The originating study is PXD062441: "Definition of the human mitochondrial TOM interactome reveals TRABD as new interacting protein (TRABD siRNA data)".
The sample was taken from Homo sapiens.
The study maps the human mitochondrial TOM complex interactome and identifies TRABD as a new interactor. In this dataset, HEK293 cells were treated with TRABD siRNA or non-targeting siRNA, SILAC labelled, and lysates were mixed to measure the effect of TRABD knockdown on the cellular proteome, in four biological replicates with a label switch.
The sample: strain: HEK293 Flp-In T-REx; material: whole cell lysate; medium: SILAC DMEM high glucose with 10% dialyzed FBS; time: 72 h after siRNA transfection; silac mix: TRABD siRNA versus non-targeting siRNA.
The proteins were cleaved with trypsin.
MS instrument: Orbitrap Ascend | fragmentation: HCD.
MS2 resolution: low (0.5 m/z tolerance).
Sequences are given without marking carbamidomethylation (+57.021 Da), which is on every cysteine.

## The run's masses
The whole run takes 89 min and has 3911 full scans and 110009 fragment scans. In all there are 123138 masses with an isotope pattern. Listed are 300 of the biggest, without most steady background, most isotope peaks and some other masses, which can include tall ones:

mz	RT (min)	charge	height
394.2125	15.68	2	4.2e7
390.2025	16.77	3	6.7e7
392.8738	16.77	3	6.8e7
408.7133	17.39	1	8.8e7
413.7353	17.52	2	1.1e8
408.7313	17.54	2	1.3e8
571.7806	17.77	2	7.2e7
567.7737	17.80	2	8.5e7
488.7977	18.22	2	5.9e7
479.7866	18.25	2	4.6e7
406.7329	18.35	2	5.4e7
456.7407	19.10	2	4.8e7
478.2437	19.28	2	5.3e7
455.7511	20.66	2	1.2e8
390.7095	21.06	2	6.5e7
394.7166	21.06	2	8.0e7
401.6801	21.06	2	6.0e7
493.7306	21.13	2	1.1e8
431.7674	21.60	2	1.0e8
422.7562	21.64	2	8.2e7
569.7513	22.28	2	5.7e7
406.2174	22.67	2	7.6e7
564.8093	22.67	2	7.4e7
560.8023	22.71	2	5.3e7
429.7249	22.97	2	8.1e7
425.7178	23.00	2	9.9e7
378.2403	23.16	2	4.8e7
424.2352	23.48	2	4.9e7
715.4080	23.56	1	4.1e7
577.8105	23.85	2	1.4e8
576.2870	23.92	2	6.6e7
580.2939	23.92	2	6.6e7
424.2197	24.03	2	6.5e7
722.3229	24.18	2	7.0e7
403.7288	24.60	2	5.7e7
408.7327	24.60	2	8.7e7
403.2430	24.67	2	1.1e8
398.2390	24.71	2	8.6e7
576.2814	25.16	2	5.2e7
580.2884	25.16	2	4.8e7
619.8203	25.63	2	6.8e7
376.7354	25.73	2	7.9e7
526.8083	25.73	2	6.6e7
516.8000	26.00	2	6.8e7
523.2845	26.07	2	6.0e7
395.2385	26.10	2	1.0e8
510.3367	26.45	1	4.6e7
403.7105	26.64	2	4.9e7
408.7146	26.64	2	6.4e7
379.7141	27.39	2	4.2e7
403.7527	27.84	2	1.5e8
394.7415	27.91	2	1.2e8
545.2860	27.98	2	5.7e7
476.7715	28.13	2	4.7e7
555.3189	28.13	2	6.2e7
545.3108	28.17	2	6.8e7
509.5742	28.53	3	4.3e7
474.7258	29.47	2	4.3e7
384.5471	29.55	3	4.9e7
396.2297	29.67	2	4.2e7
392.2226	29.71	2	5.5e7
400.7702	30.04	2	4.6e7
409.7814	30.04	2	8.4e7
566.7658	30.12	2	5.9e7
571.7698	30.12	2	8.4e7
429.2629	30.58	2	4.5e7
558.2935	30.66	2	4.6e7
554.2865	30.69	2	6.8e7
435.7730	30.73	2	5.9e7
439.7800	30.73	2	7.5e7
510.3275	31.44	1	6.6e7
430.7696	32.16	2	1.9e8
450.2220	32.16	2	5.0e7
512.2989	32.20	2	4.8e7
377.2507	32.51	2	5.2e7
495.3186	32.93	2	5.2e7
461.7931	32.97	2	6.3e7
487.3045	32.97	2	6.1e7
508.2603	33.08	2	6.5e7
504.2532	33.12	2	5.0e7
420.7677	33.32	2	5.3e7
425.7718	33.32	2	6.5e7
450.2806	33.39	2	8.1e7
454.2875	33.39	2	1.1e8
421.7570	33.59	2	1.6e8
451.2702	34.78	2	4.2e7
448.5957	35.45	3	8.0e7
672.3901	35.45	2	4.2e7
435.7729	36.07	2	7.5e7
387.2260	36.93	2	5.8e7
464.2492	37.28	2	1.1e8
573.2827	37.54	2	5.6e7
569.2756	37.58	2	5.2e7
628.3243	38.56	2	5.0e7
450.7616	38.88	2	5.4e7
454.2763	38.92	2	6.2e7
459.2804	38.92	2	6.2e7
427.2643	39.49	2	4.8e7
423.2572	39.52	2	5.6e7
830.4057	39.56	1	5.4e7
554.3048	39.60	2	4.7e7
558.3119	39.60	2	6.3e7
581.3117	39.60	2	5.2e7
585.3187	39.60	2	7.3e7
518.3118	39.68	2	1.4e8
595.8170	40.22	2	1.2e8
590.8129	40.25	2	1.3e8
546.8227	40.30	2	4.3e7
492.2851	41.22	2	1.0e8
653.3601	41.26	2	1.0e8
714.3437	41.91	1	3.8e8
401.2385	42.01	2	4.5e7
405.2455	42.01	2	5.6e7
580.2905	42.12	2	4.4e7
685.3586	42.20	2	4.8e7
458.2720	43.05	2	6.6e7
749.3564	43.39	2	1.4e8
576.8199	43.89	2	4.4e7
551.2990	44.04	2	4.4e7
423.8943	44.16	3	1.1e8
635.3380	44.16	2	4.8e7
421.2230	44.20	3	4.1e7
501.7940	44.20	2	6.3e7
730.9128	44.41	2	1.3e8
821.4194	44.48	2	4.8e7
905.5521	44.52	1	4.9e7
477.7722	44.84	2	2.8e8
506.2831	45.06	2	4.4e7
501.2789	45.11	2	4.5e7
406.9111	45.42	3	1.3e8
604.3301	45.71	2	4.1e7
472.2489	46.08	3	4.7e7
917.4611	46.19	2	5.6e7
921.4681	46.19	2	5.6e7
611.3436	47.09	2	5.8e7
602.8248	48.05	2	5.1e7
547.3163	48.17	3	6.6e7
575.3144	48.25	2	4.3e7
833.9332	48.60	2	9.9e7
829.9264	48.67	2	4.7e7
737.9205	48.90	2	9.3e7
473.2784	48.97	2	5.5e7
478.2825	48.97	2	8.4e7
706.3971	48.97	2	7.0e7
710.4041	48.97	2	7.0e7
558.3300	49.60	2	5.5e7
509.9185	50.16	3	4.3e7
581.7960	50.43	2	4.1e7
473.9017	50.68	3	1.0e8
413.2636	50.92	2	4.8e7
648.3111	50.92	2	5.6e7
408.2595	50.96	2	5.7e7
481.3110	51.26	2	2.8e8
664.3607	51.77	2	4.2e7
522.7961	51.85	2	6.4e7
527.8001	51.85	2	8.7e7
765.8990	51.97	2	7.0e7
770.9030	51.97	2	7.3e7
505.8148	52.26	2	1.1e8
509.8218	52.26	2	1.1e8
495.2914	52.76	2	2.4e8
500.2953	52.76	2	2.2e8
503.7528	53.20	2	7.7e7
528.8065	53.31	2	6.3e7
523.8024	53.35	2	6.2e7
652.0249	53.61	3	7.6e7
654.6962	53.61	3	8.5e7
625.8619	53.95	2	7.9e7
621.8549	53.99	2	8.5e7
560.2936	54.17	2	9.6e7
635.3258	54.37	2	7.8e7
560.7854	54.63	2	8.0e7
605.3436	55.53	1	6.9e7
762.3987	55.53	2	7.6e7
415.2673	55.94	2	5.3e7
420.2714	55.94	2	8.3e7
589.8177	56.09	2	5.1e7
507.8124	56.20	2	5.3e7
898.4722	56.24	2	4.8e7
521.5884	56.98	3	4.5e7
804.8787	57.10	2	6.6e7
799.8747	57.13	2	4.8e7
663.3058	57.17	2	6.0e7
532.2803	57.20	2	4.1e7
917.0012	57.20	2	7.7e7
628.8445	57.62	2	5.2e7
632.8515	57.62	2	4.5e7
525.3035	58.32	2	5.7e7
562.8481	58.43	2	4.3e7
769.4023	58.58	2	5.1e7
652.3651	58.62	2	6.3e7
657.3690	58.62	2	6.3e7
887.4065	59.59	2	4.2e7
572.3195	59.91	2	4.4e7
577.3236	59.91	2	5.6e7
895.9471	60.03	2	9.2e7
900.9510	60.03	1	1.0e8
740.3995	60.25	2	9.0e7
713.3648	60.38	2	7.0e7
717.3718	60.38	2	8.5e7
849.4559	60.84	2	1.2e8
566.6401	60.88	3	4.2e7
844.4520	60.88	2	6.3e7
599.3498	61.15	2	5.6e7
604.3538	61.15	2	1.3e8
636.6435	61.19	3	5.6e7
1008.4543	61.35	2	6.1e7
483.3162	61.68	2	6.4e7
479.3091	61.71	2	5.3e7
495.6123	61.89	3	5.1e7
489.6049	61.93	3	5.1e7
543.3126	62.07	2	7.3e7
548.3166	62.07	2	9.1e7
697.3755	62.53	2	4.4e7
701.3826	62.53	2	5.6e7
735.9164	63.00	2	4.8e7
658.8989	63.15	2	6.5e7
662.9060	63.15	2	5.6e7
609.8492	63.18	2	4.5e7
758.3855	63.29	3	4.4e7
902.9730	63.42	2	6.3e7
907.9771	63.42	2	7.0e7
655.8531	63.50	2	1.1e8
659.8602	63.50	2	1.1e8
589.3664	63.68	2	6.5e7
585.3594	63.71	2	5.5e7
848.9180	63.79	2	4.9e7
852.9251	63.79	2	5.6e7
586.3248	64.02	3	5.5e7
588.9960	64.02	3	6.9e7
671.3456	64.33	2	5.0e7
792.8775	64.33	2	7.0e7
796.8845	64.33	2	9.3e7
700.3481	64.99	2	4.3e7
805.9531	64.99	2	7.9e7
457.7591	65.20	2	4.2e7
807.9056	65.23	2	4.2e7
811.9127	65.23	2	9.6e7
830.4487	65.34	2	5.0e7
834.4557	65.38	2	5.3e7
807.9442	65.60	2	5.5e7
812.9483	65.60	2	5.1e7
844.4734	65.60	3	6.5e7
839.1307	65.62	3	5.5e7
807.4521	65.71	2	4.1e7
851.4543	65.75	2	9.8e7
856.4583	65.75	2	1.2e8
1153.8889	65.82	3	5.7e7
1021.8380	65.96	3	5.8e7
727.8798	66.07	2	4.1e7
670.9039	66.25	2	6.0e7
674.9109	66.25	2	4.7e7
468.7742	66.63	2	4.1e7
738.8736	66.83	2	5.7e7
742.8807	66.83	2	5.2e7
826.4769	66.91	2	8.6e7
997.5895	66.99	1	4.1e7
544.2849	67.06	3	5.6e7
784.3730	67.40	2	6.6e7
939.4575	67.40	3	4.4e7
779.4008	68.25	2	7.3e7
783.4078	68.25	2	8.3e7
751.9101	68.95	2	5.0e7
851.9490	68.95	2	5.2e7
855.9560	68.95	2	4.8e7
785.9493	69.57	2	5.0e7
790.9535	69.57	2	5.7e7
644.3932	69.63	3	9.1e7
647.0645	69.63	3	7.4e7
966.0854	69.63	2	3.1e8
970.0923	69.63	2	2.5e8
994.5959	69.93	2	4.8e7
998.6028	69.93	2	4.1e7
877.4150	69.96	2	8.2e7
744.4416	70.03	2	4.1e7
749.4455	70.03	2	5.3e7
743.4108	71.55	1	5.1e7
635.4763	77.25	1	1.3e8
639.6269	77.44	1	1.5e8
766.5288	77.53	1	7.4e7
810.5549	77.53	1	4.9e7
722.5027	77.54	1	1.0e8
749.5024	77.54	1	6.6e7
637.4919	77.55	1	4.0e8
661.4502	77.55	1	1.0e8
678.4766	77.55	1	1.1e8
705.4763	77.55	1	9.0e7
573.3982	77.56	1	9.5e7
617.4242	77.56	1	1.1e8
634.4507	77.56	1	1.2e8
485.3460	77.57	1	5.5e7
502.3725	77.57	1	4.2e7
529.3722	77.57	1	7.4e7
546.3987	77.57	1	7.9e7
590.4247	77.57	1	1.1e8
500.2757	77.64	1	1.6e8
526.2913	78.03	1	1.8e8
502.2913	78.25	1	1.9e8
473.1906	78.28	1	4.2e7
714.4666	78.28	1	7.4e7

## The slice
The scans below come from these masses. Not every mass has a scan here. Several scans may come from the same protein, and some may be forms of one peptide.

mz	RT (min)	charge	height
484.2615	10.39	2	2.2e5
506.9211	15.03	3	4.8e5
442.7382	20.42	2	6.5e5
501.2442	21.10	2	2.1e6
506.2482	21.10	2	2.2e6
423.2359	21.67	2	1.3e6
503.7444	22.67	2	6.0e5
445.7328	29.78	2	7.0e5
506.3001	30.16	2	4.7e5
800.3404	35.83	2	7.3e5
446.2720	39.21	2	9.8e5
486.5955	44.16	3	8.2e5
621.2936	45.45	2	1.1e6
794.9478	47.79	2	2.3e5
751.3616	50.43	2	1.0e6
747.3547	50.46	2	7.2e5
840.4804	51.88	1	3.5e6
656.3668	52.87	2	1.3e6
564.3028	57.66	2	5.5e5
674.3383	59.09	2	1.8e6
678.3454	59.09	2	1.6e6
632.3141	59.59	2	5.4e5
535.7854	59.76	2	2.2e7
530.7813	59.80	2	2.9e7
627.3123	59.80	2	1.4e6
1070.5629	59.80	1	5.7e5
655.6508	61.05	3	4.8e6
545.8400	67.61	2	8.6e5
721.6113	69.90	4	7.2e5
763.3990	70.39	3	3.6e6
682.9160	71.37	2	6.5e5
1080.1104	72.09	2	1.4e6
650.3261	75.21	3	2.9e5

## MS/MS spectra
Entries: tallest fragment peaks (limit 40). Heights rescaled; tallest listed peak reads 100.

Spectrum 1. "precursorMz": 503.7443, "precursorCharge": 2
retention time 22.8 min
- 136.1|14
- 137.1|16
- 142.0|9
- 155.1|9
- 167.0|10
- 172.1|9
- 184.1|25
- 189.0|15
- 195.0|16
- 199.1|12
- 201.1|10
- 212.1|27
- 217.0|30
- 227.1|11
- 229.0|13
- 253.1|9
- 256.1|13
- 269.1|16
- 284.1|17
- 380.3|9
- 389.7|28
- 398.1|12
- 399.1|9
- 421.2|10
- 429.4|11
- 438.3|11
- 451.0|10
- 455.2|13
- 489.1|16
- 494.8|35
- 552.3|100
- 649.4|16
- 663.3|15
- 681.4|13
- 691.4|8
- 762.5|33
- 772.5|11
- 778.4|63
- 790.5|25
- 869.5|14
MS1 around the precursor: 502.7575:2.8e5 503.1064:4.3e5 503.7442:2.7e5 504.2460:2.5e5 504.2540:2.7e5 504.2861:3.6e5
Fragment assignments: y4 552.3, y6 778.4, precursor-H2O++ 494.8, y6++ 389.7, b2-NH3 212.1, y2 269.1, y1-H2O 137.1, y5-H2O 663.3, y3 or b4 455.2, y5 681.4, b2 229.0, a2 201.1, y1 155.1
Best hit: NNPEPWNK[Label:13C(6)15N(2)] (prob. 99%)

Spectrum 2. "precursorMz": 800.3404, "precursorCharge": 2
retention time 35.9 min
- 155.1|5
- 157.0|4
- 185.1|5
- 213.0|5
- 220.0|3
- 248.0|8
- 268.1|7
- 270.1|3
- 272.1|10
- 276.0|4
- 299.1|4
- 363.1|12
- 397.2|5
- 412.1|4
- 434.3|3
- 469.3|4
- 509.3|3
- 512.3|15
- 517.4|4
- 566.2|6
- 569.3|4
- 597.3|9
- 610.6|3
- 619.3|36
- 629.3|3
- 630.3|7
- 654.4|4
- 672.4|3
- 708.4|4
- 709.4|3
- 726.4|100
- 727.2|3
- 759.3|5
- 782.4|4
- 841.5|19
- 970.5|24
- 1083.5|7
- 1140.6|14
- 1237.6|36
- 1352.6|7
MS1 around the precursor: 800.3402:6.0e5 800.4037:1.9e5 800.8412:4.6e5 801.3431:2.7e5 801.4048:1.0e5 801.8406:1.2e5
Fragment assignments: y6 726.4, y11++ 619.3, y11 1237.6, y8 970.5, y7 841.5, y10 1140.6, b3 363.1, y12 1352.6, y9 1083.5, b6 630.3, y1 185.1, b7 759.3, b5 517.4, y6-H2O 708.4, y4 469.3, y2 299.1, a2 220.0, y5 629.3
Best hit: SCDPGLEDPCGLNR[Label:13C(6)15N(4)] (prob. 99%)

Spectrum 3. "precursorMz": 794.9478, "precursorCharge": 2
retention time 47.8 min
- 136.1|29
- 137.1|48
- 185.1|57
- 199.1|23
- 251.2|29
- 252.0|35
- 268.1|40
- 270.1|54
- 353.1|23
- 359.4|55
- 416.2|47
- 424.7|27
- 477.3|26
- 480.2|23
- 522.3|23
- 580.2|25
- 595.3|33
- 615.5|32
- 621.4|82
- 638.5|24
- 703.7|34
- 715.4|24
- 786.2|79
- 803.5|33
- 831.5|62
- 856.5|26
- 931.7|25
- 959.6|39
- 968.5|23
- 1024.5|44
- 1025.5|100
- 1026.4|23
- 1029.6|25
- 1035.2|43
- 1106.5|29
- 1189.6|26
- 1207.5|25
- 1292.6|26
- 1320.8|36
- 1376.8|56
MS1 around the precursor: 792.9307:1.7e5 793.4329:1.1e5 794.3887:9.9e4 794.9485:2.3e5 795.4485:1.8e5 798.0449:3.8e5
Fragment assignments: b6 621.4, precursor-H2O++ 786.2, b8 831.5, y1-H2O 137.1, b8++ 416.2, b2 268.1, b9 959.6, b12 1320.8, b10 1106.5, b2-NH3 or y2-H2O 251.2, b11-H2O 1189.6, a9 931.7, y8 968.5, b9++ 480.2
Best hit: TR[Label:13C(6)15N(4)]PAANPIQFTLNK[Label:13C(6)15N(2)] (prob. 99%)

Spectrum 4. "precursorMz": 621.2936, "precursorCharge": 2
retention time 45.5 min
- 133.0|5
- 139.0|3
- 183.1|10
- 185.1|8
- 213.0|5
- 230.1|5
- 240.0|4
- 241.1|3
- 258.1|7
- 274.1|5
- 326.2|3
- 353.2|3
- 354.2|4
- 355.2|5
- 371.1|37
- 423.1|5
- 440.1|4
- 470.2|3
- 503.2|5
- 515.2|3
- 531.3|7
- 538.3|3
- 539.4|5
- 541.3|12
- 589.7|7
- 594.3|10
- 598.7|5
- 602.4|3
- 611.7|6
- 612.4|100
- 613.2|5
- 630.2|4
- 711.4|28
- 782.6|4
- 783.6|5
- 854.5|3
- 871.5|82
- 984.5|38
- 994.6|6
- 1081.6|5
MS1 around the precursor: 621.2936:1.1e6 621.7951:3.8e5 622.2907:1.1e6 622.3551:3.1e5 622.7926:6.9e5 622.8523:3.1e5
Fragment assignments: y7 871.5, y8 984.5, b3 371.1, y6 711.4, y9++ 541.3, y5-H2O 594.3, y1 185.1, b4 531.3, b2 258.1, y9 1081.6, a2 230.1, a4 503.2, a1 133.0, y3 355.2, b3-NH3 354.2, b5 630.2, y7-NH3 854.5, a5 602.4, y4 515.2, b3-H2O 353.2
Best hit: CPICVPCGLR[Label:13C(6)15N(4)] (prob. 99%)

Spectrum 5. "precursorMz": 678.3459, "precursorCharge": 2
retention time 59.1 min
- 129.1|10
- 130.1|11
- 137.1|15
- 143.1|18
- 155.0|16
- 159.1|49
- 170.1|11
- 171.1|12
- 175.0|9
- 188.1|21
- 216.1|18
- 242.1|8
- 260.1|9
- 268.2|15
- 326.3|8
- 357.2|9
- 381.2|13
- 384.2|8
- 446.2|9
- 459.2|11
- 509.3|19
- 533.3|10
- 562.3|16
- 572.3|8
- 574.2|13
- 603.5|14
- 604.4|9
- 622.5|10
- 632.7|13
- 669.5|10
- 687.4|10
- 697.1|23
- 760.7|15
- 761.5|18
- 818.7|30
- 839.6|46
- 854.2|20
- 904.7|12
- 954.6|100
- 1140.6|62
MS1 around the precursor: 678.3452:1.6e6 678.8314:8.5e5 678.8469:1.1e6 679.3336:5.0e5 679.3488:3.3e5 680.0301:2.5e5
Fragment assignments: y8 954.6, y9 1140.6, immonium W 159.1, y7 839.6, a2 188.1, y4 509.3, b2 216.1, y1 155.0, y2 268.2, y1-H2O 137.1, y3 381.2, y5 622.5, precursor-H2O++ 669.5, b3-H2O 384.2
Best hit: NTWDCGLQILK[Label:13C(6)15N(2)] (prob. 99%)

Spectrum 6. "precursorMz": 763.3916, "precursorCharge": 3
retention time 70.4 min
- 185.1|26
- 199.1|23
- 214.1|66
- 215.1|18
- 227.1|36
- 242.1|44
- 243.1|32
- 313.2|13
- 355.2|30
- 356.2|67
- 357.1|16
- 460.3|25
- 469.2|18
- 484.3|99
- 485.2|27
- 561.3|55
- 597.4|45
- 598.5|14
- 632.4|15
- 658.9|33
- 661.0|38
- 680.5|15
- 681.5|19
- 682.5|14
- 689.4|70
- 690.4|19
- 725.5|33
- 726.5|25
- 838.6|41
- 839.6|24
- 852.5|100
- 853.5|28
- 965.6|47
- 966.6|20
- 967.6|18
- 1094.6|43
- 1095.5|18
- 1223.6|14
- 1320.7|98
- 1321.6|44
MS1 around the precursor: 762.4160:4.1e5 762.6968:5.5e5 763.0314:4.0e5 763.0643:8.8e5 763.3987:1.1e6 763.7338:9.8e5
Fragment assignments: no ion series assigned
Best hit: unknown

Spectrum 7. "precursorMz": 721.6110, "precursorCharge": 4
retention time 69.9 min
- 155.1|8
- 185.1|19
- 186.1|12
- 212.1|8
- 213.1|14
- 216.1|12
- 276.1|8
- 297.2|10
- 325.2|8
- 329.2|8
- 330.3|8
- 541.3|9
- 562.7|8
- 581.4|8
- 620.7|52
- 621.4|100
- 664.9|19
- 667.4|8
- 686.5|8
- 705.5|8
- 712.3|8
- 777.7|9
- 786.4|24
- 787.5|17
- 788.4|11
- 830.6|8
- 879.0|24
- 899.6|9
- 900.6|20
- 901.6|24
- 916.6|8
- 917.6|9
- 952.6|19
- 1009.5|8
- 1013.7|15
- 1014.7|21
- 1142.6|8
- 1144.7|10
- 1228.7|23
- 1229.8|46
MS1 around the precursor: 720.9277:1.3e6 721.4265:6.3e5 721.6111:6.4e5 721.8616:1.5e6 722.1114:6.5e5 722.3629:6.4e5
Fragment assignments: y16++ 879.0, y14++ 786.4, y8 or y17++ 952.6, b14++ or y14-H2O++ 777.7, b3-H2O 212.1, b7-H2O 705.5, y9 1009.5, y5 581.4, y1 155.1
Best hit: AGTFQAFEQFGQQLLAHGHYASPEIK[Label:13C(6)15N(2)] (prob. 60%) / none of these (prob. 40%)

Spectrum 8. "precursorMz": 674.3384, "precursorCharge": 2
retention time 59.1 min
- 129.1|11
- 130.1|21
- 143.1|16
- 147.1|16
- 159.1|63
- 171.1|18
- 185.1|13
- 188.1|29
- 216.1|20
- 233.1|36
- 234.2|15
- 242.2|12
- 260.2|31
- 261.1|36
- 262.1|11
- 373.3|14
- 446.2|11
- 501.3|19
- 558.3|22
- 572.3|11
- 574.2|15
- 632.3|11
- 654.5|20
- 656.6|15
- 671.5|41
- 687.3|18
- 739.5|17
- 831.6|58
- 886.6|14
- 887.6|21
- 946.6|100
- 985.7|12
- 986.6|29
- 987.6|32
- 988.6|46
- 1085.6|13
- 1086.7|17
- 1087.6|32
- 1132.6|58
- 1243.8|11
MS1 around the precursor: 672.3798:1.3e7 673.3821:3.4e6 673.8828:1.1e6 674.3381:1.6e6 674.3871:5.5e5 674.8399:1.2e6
Against scan 5, this peptide measures about 8.02 Da lighter. Recurring here: scan 5's b2. Moved by the same mass: scan 5's y1 to 147.1, y2 to 260.2, y3 to 373.3, y4 to 501.3, y7 to 831.6.
Fragment assignments: y8 946.6, immonium W 159.1, y7 831.6, y9 1132.6, y6 671.5, y2 260.2, a2 188.1, y1-NH3 130.1, b2 216.1, y6-NH3 654.5, y4 501.3, y1 147.1, y3 373.3, y2-H2O 242.2, y1-H2O 129.1
Best hit: NTWDCGLQILK (prob. 99%)

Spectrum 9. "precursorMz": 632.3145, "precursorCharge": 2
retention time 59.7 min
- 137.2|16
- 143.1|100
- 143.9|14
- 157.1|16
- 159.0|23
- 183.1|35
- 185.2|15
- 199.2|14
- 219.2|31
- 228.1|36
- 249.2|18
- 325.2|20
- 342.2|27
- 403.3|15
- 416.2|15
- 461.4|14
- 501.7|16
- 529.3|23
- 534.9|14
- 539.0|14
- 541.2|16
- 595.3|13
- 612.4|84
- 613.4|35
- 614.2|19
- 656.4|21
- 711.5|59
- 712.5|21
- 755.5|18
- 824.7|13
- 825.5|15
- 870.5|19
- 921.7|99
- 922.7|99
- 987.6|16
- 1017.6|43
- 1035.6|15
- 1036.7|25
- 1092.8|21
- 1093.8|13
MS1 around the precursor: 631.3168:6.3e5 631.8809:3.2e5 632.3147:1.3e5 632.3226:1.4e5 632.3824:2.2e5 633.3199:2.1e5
Fragment assignments: y9 1017.6, a2 219.2, y6 656.4, y8 870.5, y7 755.5, y5 541.2, y1 185.2
Best hit: VFFDVDIGGER[Label:13C(6)15N(4)] (prob. 90%)

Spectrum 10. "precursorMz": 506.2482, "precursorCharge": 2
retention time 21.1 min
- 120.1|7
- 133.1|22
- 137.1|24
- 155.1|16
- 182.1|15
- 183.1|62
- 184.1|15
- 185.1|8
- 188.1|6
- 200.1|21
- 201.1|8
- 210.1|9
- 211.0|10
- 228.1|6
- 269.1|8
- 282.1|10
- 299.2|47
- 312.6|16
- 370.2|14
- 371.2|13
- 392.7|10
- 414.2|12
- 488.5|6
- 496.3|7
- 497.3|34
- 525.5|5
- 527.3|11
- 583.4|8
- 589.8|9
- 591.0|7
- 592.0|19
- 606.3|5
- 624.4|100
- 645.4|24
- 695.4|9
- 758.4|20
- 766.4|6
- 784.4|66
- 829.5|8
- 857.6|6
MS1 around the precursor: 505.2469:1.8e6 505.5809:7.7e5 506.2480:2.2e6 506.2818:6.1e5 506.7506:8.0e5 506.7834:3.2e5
Fragment assignments: y5 624.4, y6 784.4, y2 299.2, precursor-H2O++ 497.3, a2 200.1, b3-H2O 370.2, y3 414.2, y4 527.3, y6++ 392.7, b2-NH3 211.0, y2-NH3 282.1, b2-H2O 210.1, b6-H2O 695.4, b2 228.1, y6-H2O 766.4, y5-H2O 606.3
Best hit: QVCPLDNR[Label:13C(6)15N(4)] (prob. 99%)

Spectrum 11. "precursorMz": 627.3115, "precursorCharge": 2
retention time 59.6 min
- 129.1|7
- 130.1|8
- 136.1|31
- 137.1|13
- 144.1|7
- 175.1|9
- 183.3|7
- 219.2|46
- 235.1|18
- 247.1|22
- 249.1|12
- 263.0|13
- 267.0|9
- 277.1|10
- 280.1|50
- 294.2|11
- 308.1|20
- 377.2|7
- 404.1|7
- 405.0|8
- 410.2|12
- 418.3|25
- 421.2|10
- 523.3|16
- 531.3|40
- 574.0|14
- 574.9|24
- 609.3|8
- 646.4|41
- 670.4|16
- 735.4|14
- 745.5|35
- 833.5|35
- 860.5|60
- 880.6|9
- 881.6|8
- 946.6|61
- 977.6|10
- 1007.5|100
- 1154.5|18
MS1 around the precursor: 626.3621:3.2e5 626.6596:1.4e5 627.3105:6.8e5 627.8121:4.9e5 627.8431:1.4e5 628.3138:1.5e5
Against scan 9, this peptide measures about 10.01 Da lighter. Shifted by that mass: that scan's y1 to 175.1, y5 to 531.3, y6 to 646.4, y7 to 745.5, y8 to 860.5.
Fragment assignments: y9 1007.5, y8 860.5, a2 219.2, y6 646.4, y5 531.3, y7 745.5, y4 418.3, b2 247.1, y10 1154.5, y1 175.1, b3-NH3 377.2
Best hit: VFFDVDIGGER (prob. 99%)

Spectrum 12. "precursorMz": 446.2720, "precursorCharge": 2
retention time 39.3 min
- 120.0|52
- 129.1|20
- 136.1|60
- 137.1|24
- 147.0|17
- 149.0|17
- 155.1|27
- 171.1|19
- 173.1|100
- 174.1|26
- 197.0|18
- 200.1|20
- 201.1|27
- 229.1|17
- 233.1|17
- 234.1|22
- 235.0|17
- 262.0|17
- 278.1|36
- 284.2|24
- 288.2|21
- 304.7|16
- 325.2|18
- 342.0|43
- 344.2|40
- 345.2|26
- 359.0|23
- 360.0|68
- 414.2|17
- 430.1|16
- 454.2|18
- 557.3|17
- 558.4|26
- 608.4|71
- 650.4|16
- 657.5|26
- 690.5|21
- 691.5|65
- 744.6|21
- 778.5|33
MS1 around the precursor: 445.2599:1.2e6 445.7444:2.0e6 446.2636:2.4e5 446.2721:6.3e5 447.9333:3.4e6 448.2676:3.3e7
Fragment assignments: y6 or b7 608.4, y8 778.5, y1 155.1, y2 or b3 284.2, b2 171.1, y4 454.2, y6++ 304.7
Best hit: IGLPGVAEK[Label:13C(6)15N(2)] (prob. 85%) / none of these (prob. 15%)

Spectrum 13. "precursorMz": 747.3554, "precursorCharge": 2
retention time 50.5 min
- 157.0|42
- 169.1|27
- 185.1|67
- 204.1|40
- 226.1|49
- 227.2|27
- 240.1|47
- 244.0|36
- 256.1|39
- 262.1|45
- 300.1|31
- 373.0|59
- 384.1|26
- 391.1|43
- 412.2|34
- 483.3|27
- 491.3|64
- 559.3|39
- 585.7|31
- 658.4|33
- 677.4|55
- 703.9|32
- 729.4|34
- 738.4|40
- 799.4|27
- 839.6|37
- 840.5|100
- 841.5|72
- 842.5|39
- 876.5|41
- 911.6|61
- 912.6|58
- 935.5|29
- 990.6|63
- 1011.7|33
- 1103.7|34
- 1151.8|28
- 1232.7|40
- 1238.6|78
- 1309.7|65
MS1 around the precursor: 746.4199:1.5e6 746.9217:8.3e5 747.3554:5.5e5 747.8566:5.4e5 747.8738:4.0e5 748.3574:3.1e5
Fragment assignments: y5 491.3, y9 990.6, b3-H2O 373.0, y6 677.4, b2 262.1, b3 391.1, y8 876.5, y2 204.1, y11 1232.7, precursor-H2O++ 738.4, b2-H2O 244.0, y10 1103.7, b7-H2O 799.4
Best hit: CTELNQAWSSLGK (prob. 99%)

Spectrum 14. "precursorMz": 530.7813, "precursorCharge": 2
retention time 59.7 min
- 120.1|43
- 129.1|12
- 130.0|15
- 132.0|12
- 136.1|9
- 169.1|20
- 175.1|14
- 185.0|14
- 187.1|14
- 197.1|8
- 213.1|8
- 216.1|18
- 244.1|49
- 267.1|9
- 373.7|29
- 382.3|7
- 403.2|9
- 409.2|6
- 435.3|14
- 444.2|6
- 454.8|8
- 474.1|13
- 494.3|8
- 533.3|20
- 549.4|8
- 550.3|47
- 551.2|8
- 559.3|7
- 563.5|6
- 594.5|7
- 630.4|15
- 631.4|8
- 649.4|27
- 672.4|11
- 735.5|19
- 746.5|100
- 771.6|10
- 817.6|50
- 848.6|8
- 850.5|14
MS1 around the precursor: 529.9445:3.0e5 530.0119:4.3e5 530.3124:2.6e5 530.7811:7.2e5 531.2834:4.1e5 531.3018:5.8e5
Fragment assignments: y6 746.5, y7 817.6, b2 244.1, y4 550.3, immonium F 120.1, y6++ 373.7, y5 649.4, y4-NH3 533.3, a2 216.1, y1 175.1, y3 403.2, y4 iso1 551.2, y7++ 409.2
Best hit: GWAPVFLDR (prob. 99%)

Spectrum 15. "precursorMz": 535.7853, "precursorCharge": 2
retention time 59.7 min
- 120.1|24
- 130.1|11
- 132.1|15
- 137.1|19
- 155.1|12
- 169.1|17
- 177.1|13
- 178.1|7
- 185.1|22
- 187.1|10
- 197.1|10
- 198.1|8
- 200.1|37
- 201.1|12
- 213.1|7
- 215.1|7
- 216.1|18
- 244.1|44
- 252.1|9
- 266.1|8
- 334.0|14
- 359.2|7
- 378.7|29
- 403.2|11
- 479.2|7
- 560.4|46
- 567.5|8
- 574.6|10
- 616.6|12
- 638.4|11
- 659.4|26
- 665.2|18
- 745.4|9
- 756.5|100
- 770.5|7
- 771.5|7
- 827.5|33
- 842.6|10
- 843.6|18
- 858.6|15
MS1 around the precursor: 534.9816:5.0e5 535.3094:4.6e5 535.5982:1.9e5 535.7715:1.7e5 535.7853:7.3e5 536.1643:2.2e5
Compared with scan 14, this peptide measures about 10.01 Da heavier. Shared peaks include scan 14's b2. Shifted by that mass, divided by the ion's charge: scan 14's y1 to 185.1, y4 to 560.4, y5 to 659.4, y6 to 756.5, y6++ to 378.7.
Fragment assignments: y6 756.5, y4 560.4, b2 244.1, y7 827.5, y6++ 378.7, y5 659.4, immonium F 120.1, y1 185.1, a2 216.1, b7 771.5
Best hit: GWAPVFLDR[Label:13C(6)15N(4)] (prob. 99%)

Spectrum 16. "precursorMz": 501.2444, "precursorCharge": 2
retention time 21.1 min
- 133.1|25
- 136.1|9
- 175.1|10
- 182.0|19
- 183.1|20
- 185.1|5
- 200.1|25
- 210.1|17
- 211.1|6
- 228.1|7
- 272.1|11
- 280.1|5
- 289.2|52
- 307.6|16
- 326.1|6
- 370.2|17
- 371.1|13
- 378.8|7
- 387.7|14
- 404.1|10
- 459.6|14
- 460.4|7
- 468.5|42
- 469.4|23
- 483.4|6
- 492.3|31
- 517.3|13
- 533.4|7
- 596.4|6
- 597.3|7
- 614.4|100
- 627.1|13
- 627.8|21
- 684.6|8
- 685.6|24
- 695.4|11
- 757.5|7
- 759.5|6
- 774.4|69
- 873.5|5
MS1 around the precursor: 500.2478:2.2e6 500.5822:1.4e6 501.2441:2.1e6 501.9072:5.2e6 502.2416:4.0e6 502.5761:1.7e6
Relative to scan 10, the neutral mass is about 10.01 Da lighter. Shared peaks include that scan's b2. Shifted by that mass: that scan's y2 to 289.2, y3 to 404.1, y4 to 517.3, y5 to 614.4, y6 to 774.4.
Fragment assignments: y5 614.4, y6 774.4, y2 289.2, precursor-H2O++ 492.3, a2 200.1, b2-H2O 210.1, b3-H2O 370.2, y5++ 307.6, y6++ 387.7, y4 517.3, y2-NH3 272.1, b6-H2O 695.4, y3 404.1, y1 175.1, y6-H2O++ 378.8, b2 228.1, y6-NH3 757.5, y5-NH3 597.3, y5-H2O 596.4, y7 873.5
Best hit: QVCPLDNR (prob. 99%)

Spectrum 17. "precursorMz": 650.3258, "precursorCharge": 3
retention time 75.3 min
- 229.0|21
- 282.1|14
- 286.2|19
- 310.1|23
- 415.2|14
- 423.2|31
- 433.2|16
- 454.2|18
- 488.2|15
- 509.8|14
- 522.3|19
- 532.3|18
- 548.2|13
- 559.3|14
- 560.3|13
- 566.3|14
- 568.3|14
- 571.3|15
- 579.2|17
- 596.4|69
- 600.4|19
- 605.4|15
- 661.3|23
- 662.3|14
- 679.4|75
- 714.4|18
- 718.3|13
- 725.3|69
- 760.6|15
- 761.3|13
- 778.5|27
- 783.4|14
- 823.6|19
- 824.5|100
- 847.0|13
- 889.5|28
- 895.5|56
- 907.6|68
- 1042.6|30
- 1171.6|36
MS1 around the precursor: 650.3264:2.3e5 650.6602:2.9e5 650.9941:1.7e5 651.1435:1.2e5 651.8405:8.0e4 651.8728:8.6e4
Fragment assignments: y6 824.5, b6 679.4, y4 596.4, y5 725.3, b8 907.6, y7 895.5, y9 1171.6, y8 1042.6, b8-H2O 889.5, b7 778.5, b6-H2O 661.3, b14-H2O++ 823.6, y2 286.2, b8++ 454.2, y3-H2O 415.2, b5 566.3, b5-H2O 548.2, y14++ 847.0, b7-NH3 761.3
Best hit: QQPPDLVEFAVEYFTR[Label:13C(6)15N(4)] (prob. 99%)

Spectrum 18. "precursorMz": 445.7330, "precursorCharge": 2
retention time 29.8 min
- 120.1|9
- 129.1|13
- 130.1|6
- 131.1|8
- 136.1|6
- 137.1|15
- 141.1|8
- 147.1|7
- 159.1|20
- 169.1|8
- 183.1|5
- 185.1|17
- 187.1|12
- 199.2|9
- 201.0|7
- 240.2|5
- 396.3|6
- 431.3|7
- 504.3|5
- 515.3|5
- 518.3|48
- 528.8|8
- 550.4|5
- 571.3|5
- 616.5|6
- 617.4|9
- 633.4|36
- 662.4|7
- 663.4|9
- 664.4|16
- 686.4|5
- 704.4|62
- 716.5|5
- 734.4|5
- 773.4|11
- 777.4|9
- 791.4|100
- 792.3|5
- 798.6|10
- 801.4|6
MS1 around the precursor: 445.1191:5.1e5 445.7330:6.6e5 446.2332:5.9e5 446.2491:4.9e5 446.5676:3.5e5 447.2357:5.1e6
Fragment assignments: y7 791.4, y6 704.4, y4 518.3, y5 633.4, a2 159.1, y1 185.1, b2 187.1, y7-H2O 773.4, immonium F 120.1, b2-H2O 169.1, y3 431.3, y7++ 396.3, y6-H2O 686.4, y7 iso1 792.3, b3-H2O 240.2
Best hit: VSADSFVR[Label:13C(6)15N(4)] (prob. 99%)

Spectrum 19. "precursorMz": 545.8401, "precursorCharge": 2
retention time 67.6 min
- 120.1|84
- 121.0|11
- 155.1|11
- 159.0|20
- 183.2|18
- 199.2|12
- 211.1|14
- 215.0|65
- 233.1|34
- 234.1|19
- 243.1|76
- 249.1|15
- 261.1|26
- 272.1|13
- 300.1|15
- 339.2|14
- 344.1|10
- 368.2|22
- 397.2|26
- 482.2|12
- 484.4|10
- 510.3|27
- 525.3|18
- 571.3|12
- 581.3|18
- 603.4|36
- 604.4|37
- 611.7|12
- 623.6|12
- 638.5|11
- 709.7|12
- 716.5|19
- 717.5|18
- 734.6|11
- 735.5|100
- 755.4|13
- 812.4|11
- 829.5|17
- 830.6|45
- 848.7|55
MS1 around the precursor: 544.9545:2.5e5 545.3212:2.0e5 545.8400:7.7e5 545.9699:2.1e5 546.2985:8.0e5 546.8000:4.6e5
Fragment assignments: y6 735.5, b2 243.1, a2 215.0, y7 848.7, y6++ 368.2, immonium W 159.0, y4 525.3, y3 339.2, y1 155.1, y5 638.5
Best hit: LELPLWLAK[Label:13C(6)15N(2)] (prob. 99%)

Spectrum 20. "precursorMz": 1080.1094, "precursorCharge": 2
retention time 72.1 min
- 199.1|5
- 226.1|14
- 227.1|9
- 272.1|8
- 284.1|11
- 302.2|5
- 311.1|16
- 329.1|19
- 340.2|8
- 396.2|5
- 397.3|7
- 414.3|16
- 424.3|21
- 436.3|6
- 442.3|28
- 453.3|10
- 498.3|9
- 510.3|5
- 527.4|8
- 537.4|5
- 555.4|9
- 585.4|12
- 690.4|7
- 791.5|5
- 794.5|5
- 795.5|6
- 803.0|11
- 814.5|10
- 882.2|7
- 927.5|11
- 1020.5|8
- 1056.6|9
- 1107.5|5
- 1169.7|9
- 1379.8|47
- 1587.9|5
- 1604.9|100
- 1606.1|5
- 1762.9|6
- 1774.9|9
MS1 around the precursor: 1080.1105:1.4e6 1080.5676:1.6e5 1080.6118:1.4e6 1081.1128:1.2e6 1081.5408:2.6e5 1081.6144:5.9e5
Fragment assignments: y14 1604.9, y12 1379.8, b5 442.3, b5-H2O 424.3, a5 414.3, y5 585.4, y8 927.5, y14++ 803.0, y2-H2O 284.1, y7 814.5, y16 1774.9, b6 555.4, y10 1169.7, y9 1056.6, y4 498.3, a6 527.4, b3 272.1, y12++ 690.4, b6-H2O 537.4, y2 302.2, y14 iso1 1606.1, y14-NH3 1587.9
Best hit: SAILGLPQPLLELNDSPVFK[Label:13C(6)15N(2)] (prob. 98%)

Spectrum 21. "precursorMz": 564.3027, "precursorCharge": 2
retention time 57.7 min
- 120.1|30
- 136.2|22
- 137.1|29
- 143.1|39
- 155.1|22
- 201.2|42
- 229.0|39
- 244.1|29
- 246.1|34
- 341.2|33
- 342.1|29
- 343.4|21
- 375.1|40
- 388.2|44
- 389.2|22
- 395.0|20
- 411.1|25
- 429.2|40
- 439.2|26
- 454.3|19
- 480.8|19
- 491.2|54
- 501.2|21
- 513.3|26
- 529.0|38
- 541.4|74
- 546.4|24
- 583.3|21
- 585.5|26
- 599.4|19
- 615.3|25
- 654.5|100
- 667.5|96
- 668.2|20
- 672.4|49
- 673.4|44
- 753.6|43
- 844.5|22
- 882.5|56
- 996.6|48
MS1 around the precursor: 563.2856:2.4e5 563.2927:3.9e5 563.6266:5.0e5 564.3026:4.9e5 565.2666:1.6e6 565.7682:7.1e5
Fragment assignments: y5 654.5, y4 541.4, y7 882.5, y8 996.6, y6 753.6, b3 375.1, b2-NH3 229.0, b2 246.1, y2 341.2, y1-H2O 137.1, y1 155.1, y3 454.3
Best hit: MNEVISLWK[Label:13C(6)15N(2)] (prob. 99%)

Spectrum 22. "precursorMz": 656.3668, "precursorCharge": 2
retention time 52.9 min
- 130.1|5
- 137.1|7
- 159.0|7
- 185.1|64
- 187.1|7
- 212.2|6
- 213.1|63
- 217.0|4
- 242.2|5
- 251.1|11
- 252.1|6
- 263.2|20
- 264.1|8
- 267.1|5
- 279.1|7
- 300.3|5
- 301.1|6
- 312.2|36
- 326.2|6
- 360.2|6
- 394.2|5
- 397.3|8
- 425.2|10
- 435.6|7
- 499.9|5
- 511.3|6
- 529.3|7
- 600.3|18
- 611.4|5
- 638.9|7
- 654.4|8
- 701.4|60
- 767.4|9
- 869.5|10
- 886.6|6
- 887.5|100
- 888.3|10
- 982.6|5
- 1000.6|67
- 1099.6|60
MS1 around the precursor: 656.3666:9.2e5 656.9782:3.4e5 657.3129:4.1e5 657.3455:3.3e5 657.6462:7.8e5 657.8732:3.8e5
Fragment assignments: y7 887.5, y8 1000.6, y1 185.1, b2 213.1, y9 1099.6, y6 701.4, b3 312.2, y5 600.3, y7 iso1 888.3, a8 or y7-H2O 869.5, b4 425.2, a4 397.3, y4 529.3, immonium W 159.0, y4-H2O 511.3, y8-H2O 982.6, b5 611.4
Best hit: VIVLWTANTER[Label:13C(6)15N(4)] (prob. 99%)

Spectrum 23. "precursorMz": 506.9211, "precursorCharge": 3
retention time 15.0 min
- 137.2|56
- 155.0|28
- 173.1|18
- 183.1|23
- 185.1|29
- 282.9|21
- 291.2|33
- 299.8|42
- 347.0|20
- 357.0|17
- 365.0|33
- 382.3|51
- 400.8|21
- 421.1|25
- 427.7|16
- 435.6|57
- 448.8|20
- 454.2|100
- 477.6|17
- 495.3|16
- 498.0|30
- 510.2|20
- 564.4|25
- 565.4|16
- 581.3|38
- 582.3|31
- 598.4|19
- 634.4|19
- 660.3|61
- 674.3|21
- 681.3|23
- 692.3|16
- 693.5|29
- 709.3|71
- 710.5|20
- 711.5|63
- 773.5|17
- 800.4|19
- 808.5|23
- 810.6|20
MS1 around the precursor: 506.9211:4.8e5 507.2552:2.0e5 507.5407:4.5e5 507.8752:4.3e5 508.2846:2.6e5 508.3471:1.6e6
Fragment assignments: y3 454.2, b6 709.3, y5 711.5, y10++ 660.3, y1-H2O 137.2, b5 581.3, y2 291.2, y5-H2O 693.5, y1 155.0, y4-H2O or b5-NH3 564.4, b7 808.5, b2-NH3 183.1, b6 iso1 710.5, y6 810.6
Best hit: AQHEDQVEQYK[Label:13C(6)15N(2)]K[Label:13C(6)15N(2)] (prob. 99%)

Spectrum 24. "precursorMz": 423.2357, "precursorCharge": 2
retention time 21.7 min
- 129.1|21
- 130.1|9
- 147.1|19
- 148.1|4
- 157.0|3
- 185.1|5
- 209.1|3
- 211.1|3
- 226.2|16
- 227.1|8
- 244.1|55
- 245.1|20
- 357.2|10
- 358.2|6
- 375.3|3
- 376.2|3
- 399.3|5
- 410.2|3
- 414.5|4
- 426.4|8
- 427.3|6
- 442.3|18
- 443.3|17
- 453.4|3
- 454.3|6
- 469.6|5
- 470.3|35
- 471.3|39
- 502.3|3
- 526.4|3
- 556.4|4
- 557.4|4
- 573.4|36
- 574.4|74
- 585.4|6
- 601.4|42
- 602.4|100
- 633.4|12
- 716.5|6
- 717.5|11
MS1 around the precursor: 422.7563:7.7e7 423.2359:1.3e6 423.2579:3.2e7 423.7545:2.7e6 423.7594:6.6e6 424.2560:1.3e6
Fragment assignments: y5 602.4, y2 or b2 244.1, y4 471.3, y1-H2O 129.1, y1 147.1, b2-H2O or y2-H2O 226.2, y3 357.2, y4-NH3 454.3, b3 375.3
Best hit: SRMNLPK (prob. 99%)

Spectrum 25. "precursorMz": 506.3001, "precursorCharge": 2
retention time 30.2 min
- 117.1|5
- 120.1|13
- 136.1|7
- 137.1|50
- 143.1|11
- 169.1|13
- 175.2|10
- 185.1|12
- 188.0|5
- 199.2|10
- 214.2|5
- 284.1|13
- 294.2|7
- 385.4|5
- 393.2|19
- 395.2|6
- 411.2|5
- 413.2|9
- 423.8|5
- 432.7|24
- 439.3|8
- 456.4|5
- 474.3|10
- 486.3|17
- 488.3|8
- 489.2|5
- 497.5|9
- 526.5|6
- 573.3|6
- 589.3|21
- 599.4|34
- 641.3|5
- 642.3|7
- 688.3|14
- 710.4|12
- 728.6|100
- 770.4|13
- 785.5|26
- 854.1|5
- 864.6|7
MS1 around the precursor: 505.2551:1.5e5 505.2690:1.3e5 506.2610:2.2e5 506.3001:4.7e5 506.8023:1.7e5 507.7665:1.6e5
Fragment assignments: y6 728.6, y5 599.4, y7++ 432.7, y4 486.3, b2 284.1, y1 185.1, y6-H2O 710.4, precursor-H2O++ 497.5, b3 413.2, y7 864.6, b4 526.5, b3-H2O 395.2, y7-H2O++ 423.8
Best hit: FK[Label:13C(6)15N(2)]ELSTLR[Label:13C(6)15N(4)] (prob. 99%)

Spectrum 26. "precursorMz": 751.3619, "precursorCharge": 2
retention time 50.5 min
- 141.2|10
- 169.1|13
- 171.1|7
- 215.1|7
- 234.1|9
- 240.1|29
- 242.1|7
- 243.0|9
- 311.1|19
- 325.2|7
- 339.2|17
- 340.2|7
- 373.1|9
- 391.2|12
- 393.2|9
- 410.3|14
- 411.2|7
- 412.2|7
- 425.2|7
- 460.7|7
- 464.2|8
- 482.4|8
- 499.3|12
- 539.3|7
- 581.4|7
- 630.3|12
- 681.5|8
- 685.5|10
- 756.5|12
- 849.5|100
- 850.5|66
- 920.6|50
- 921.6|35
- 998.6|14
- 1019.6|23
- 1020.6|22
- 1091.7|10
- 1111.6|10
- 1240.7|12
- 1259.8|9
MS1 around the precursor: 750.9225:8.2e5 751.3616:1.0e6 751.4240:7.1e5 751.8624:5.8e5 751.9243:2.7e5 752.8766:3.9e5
Relative to scan 13, the neutral mass is about 8.01 Da heavier. Shared peaks include that scan's b3. Moved by the same mass: scan 13's y5 to 499.3, y6 to 685.5, y9 to 998.6, y10 to 1111.6, y11 to 1240.7.
Fragment assignments: y9 998.6, y5 499.3, y11 1240.7, y7 756.5, b3 391.2, y6 685.5, y10 1111.6, b3-H2O 373.1, a2 234.1, y5-NH3 482.4, y3 325.2
Best hit: CTELNQAWSSLGK[Label:13C(6)15N(2)] (prob. 90%)

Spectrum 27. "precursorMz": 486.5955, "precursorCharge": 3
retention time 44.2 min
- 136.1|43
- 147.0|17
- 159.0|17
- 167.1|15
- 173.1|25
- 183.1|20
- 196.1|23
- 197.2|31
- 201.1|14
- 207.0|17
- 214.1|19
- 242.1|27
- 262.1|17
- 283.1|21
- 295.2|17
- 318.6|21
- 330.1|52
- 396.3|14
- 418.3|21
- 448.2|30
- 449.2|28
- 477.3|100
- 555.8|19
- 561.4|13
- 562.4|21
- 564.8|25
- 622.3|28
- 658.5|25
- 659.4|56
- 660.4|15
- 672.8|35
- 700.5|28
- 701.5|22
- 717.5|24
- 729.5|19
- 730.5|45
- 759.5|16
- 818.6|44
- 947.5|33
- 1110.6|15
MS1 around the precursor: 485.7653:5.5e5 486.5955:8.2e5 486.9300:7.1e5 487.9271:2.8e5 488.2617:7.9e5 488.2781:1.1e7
Fragment assignments: y7 818.6, immonium Y 136.1, y11++ 672.8, y8 947.5, b5-H2O 622.3, a2 173.1, y6 717.5, y3 418.3, b2-H2O 183.1, y9++ 555.8, y9 1110.6, b2 201.1
Best hit: LSFYETGEIPR[Label:13C(6)15N(4)]K[Label:13C(6)15N(2)] (prob. 99%)

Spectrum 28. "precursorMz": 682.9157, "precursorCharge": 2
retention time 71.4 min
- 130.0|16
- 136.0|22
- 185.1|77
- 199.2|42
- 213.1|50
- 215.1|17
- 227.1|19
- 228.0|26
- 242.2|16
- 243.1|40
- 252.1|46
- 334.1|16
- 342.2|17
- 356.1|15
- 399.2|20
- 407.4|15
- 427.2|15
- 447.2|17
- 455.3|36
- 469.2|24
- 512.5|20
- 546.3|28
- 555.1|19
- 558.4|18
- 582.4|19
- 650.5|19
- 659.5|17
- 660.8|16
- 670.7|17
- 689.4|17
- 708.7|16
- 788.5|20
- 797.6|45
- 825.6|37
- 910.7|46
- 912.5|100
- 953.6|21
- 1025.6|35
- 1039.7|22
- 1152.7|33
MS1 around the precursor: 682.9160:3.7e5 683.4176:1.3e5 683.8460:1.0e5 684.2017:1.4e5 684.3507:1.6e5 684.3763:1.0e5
Fragment assignments: a2 185.1, b2 213.1, y2 252.1, y8 910.7, y7 797.6, b4 455.3, y10 1152.7, y9 1039.7, y7++ 399.2, y6 650.5, a4 427.2
Best hit: IVLELFADIVPK[Label:13C(6)15N(2)] (prob. 99%)

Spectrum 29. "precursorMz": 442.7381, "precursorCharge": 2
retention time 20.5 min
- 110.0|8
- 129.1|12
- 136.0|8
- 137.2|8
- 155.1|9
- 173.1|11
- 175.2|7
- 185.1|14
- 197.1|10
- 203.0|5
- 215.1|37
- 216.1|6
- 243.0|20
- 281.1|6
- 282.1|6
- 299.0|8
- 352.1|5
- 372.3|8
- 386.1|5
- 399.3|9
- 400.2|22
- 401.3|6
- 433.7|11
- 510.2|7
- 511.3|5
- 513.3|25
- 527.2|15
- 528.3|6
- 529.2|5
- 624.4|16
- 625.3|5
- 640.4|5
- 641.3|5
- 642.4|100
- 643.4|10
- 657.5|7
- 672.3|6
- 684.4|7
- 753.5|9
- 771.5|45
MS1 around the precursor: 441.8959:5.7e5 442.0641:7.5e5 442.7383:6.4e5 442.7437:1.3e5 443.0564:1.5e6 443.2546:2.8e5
Fragment assignments: y5 642.4, y6 771.5, a2 215.1, y4 513.3, y3 400.2, b2 243.0, y5-H2O 624.4, y1 185.1, precursor-H2O++ 433.7, y5 iso1 643.4, y6-H2O 753.5, y2 299.0, b3 372.3, a6 672.3, y2-NH3 282.1, y2-H2O 281.1, y3 iso1 401.3, y6++ 386.1
Best hit: LEELTNR[Label:13C(6)15N(4)] (prob. 99%)

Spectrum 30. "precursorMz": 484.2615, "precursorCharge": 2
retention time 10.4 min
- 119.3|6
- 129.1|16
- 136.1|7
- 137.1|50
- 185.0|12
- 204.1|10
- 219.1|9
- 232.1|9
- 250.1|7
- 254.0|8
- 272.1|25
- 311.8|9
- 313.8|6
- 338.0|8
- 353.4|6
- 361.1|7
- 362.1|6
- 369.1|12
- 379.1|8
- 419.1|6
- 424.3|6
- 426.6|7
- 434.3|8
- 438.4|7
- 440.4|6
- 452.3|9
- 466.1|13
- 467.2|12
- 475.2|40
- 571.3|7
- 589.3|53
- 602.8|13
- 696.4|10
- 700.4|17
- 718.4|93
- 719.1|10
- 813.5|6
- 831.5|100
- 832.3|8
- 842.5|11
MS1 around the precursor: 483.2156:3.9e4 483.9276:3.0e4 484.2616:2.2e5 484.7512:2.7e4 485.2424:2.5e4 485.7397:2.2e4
Fragment assignments: y7 831.5, y6 718.4, y5 589.3, precursor-H2O++ 475.2, y2 272.1, y6-H2O 700.4, b4 466.1, y1 185.0, b6 696.4, b2-H2O 232.1, y7 iso1 832.3, y2-H2O 254.0, b3 379.1, b3-H2O 361.1, y5-H2O 571.3, b2 250.1, a4 438.4, y7-H2O 813.5
Best hit: K[Label:13C(6)15N(2)]LESTESR[Label:13C(6)15N(4)] (prob. 99%)

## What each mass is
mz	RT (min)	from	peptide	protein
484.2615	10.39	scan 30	K[Label:13C(6)15N(2)]LESTESR[Label:13C(6)15N(4)]	LMNA
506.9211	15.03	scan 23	AQHEDQVEQYK[Label:13C(6)15N(2)]K[Label:13C(6)15N(2)]	LMNA
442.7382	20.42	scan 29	LEELTNR[Label:13C(6)15N(4)]	CCDC6
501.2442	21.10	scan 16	QVCPLDNR	RBX1
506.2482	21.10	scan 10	QVCPLDNR[Label:13C(6)15N(4)]	RBX1
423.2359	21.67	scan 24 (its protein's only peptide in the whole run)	SRMNLPK	COG2 (rests on one peptide)
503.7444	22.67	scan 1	NNPEPWNK[Label:13C(6)15N(2)]	NDUFA4
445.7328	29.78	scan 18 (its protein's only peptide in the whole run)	VSADSFVR[Label:13C(6)15N(4)]	GINS2 (rests on one peptide)
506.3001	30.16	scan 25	FK[Label:13C(6)15N(2)]ELSTLR[Label:13C(6)15N(4)]	SPTAN1
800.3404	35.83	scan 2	SCDPGLEDPCGLNR[Label:13C(6)15N(4)]	XPO5
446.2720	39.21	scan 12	IGLPGVAEK[Label:13C(6)15N(2)]	EXOSC5
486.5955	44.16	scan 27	LSFYETGEIPR[Label:13C(6)15N(4)]K[Label:13C(6)15N(2)]	NOP56
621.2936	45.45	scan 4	CPICVPCGLR[Label:13C(6)15N(4)]	XPO5
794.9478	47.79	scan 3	TR[Label:13C(6)15N(4)]PAANPIQFTLNK[Label:13C(6)15N(2)]	RRM1
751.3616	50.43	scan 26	CTELNQAWSSLGK[Label:13C(6)15N(2)]	SPTAN1
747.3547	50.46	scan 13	CTELNQAWSSLGK	SPTAN1
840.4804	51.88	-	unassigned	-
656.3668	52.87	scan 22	VIVLWTANTER[Label:13C(6)15N(4)]	ISYNA1
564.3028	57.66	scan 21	MNEVISLWK[Label:13C(6)15N(2)]	SPTAN1
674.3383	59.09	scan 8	NTWDCGLQILK	SLC25A1
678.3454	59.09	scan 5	NTWDCGLQILK[Label:13C(6)15N(2)]	SLC25A1
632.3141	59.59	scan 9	VFFDVDIGGER[Label:13C(6)15N(4)]	PPID
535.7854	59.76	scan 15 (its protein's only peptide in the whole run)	GWAPVFLDR[Label:13C(6)15N(4)]	NUBP2 (rests on one peptide)
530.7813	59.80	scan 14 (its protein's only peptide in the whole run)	GWAPVFLDR	NUBP2 (rests on one peptide)
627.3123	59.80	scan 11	VFFDVDIGGER	PPID
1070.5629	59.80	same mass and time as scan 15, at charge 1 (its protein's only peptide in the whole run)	GWAPVFLDR[Label:13C(6)15N(4)]	NUBP2 (rests on one peptide)
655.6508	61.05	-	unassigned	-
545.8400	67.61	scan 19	LELPLWLAK[Label:13C(6)15N(2)]	GINS3
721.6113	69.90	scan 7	AGTFQAFEQFGQQLLAHGHYASPEIK[Label:13C(6)15N(2)] (uncertain)	SPTAN1, if the peptide is right
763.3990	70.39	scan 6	unassigned	-
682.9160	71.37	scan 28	IVLELFADIVPK[Label:13C(6)15N(2)]	PPID
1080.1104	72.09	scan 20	SAILGLPQPLLELNDSPVFK[Label:13C(6)15N(2)]	XPO5
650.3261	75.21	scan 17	QQPPDLVEFAVEYFTR[Label:13C(6)15N(4)]	PRKAR2A

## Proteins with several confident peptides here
- Scans 2, 4 and 20: 3 peptides of Exportin-5 (XPO5, Q9HAV4). These scans cover residues 44-53, 705-718 and 811-830 of its 1204 residues.
- Scans 9, 11 and 28: 2 peptides of Peptidyl-prolyl cis-trans isomerase D (PPID, Q08752). These scans cover residues 18-28 and 32-43 of its 370 residues.
- Scans 13, 21, 25 and 26: 3 peptides of Spectrin alpha chain, non-erythrocytic 1 (SPTAN1, Q13813). These scans cover residues 29-36, 653-661 and 1314-1326 of its 2472 residues. Scan 7 may belong here too.
- Scans 23 and 30: 2 peptides of Prelamin-A/C (LMNA, P02545). These scans cover residues 250-261 and 420-427 of its 664 residues.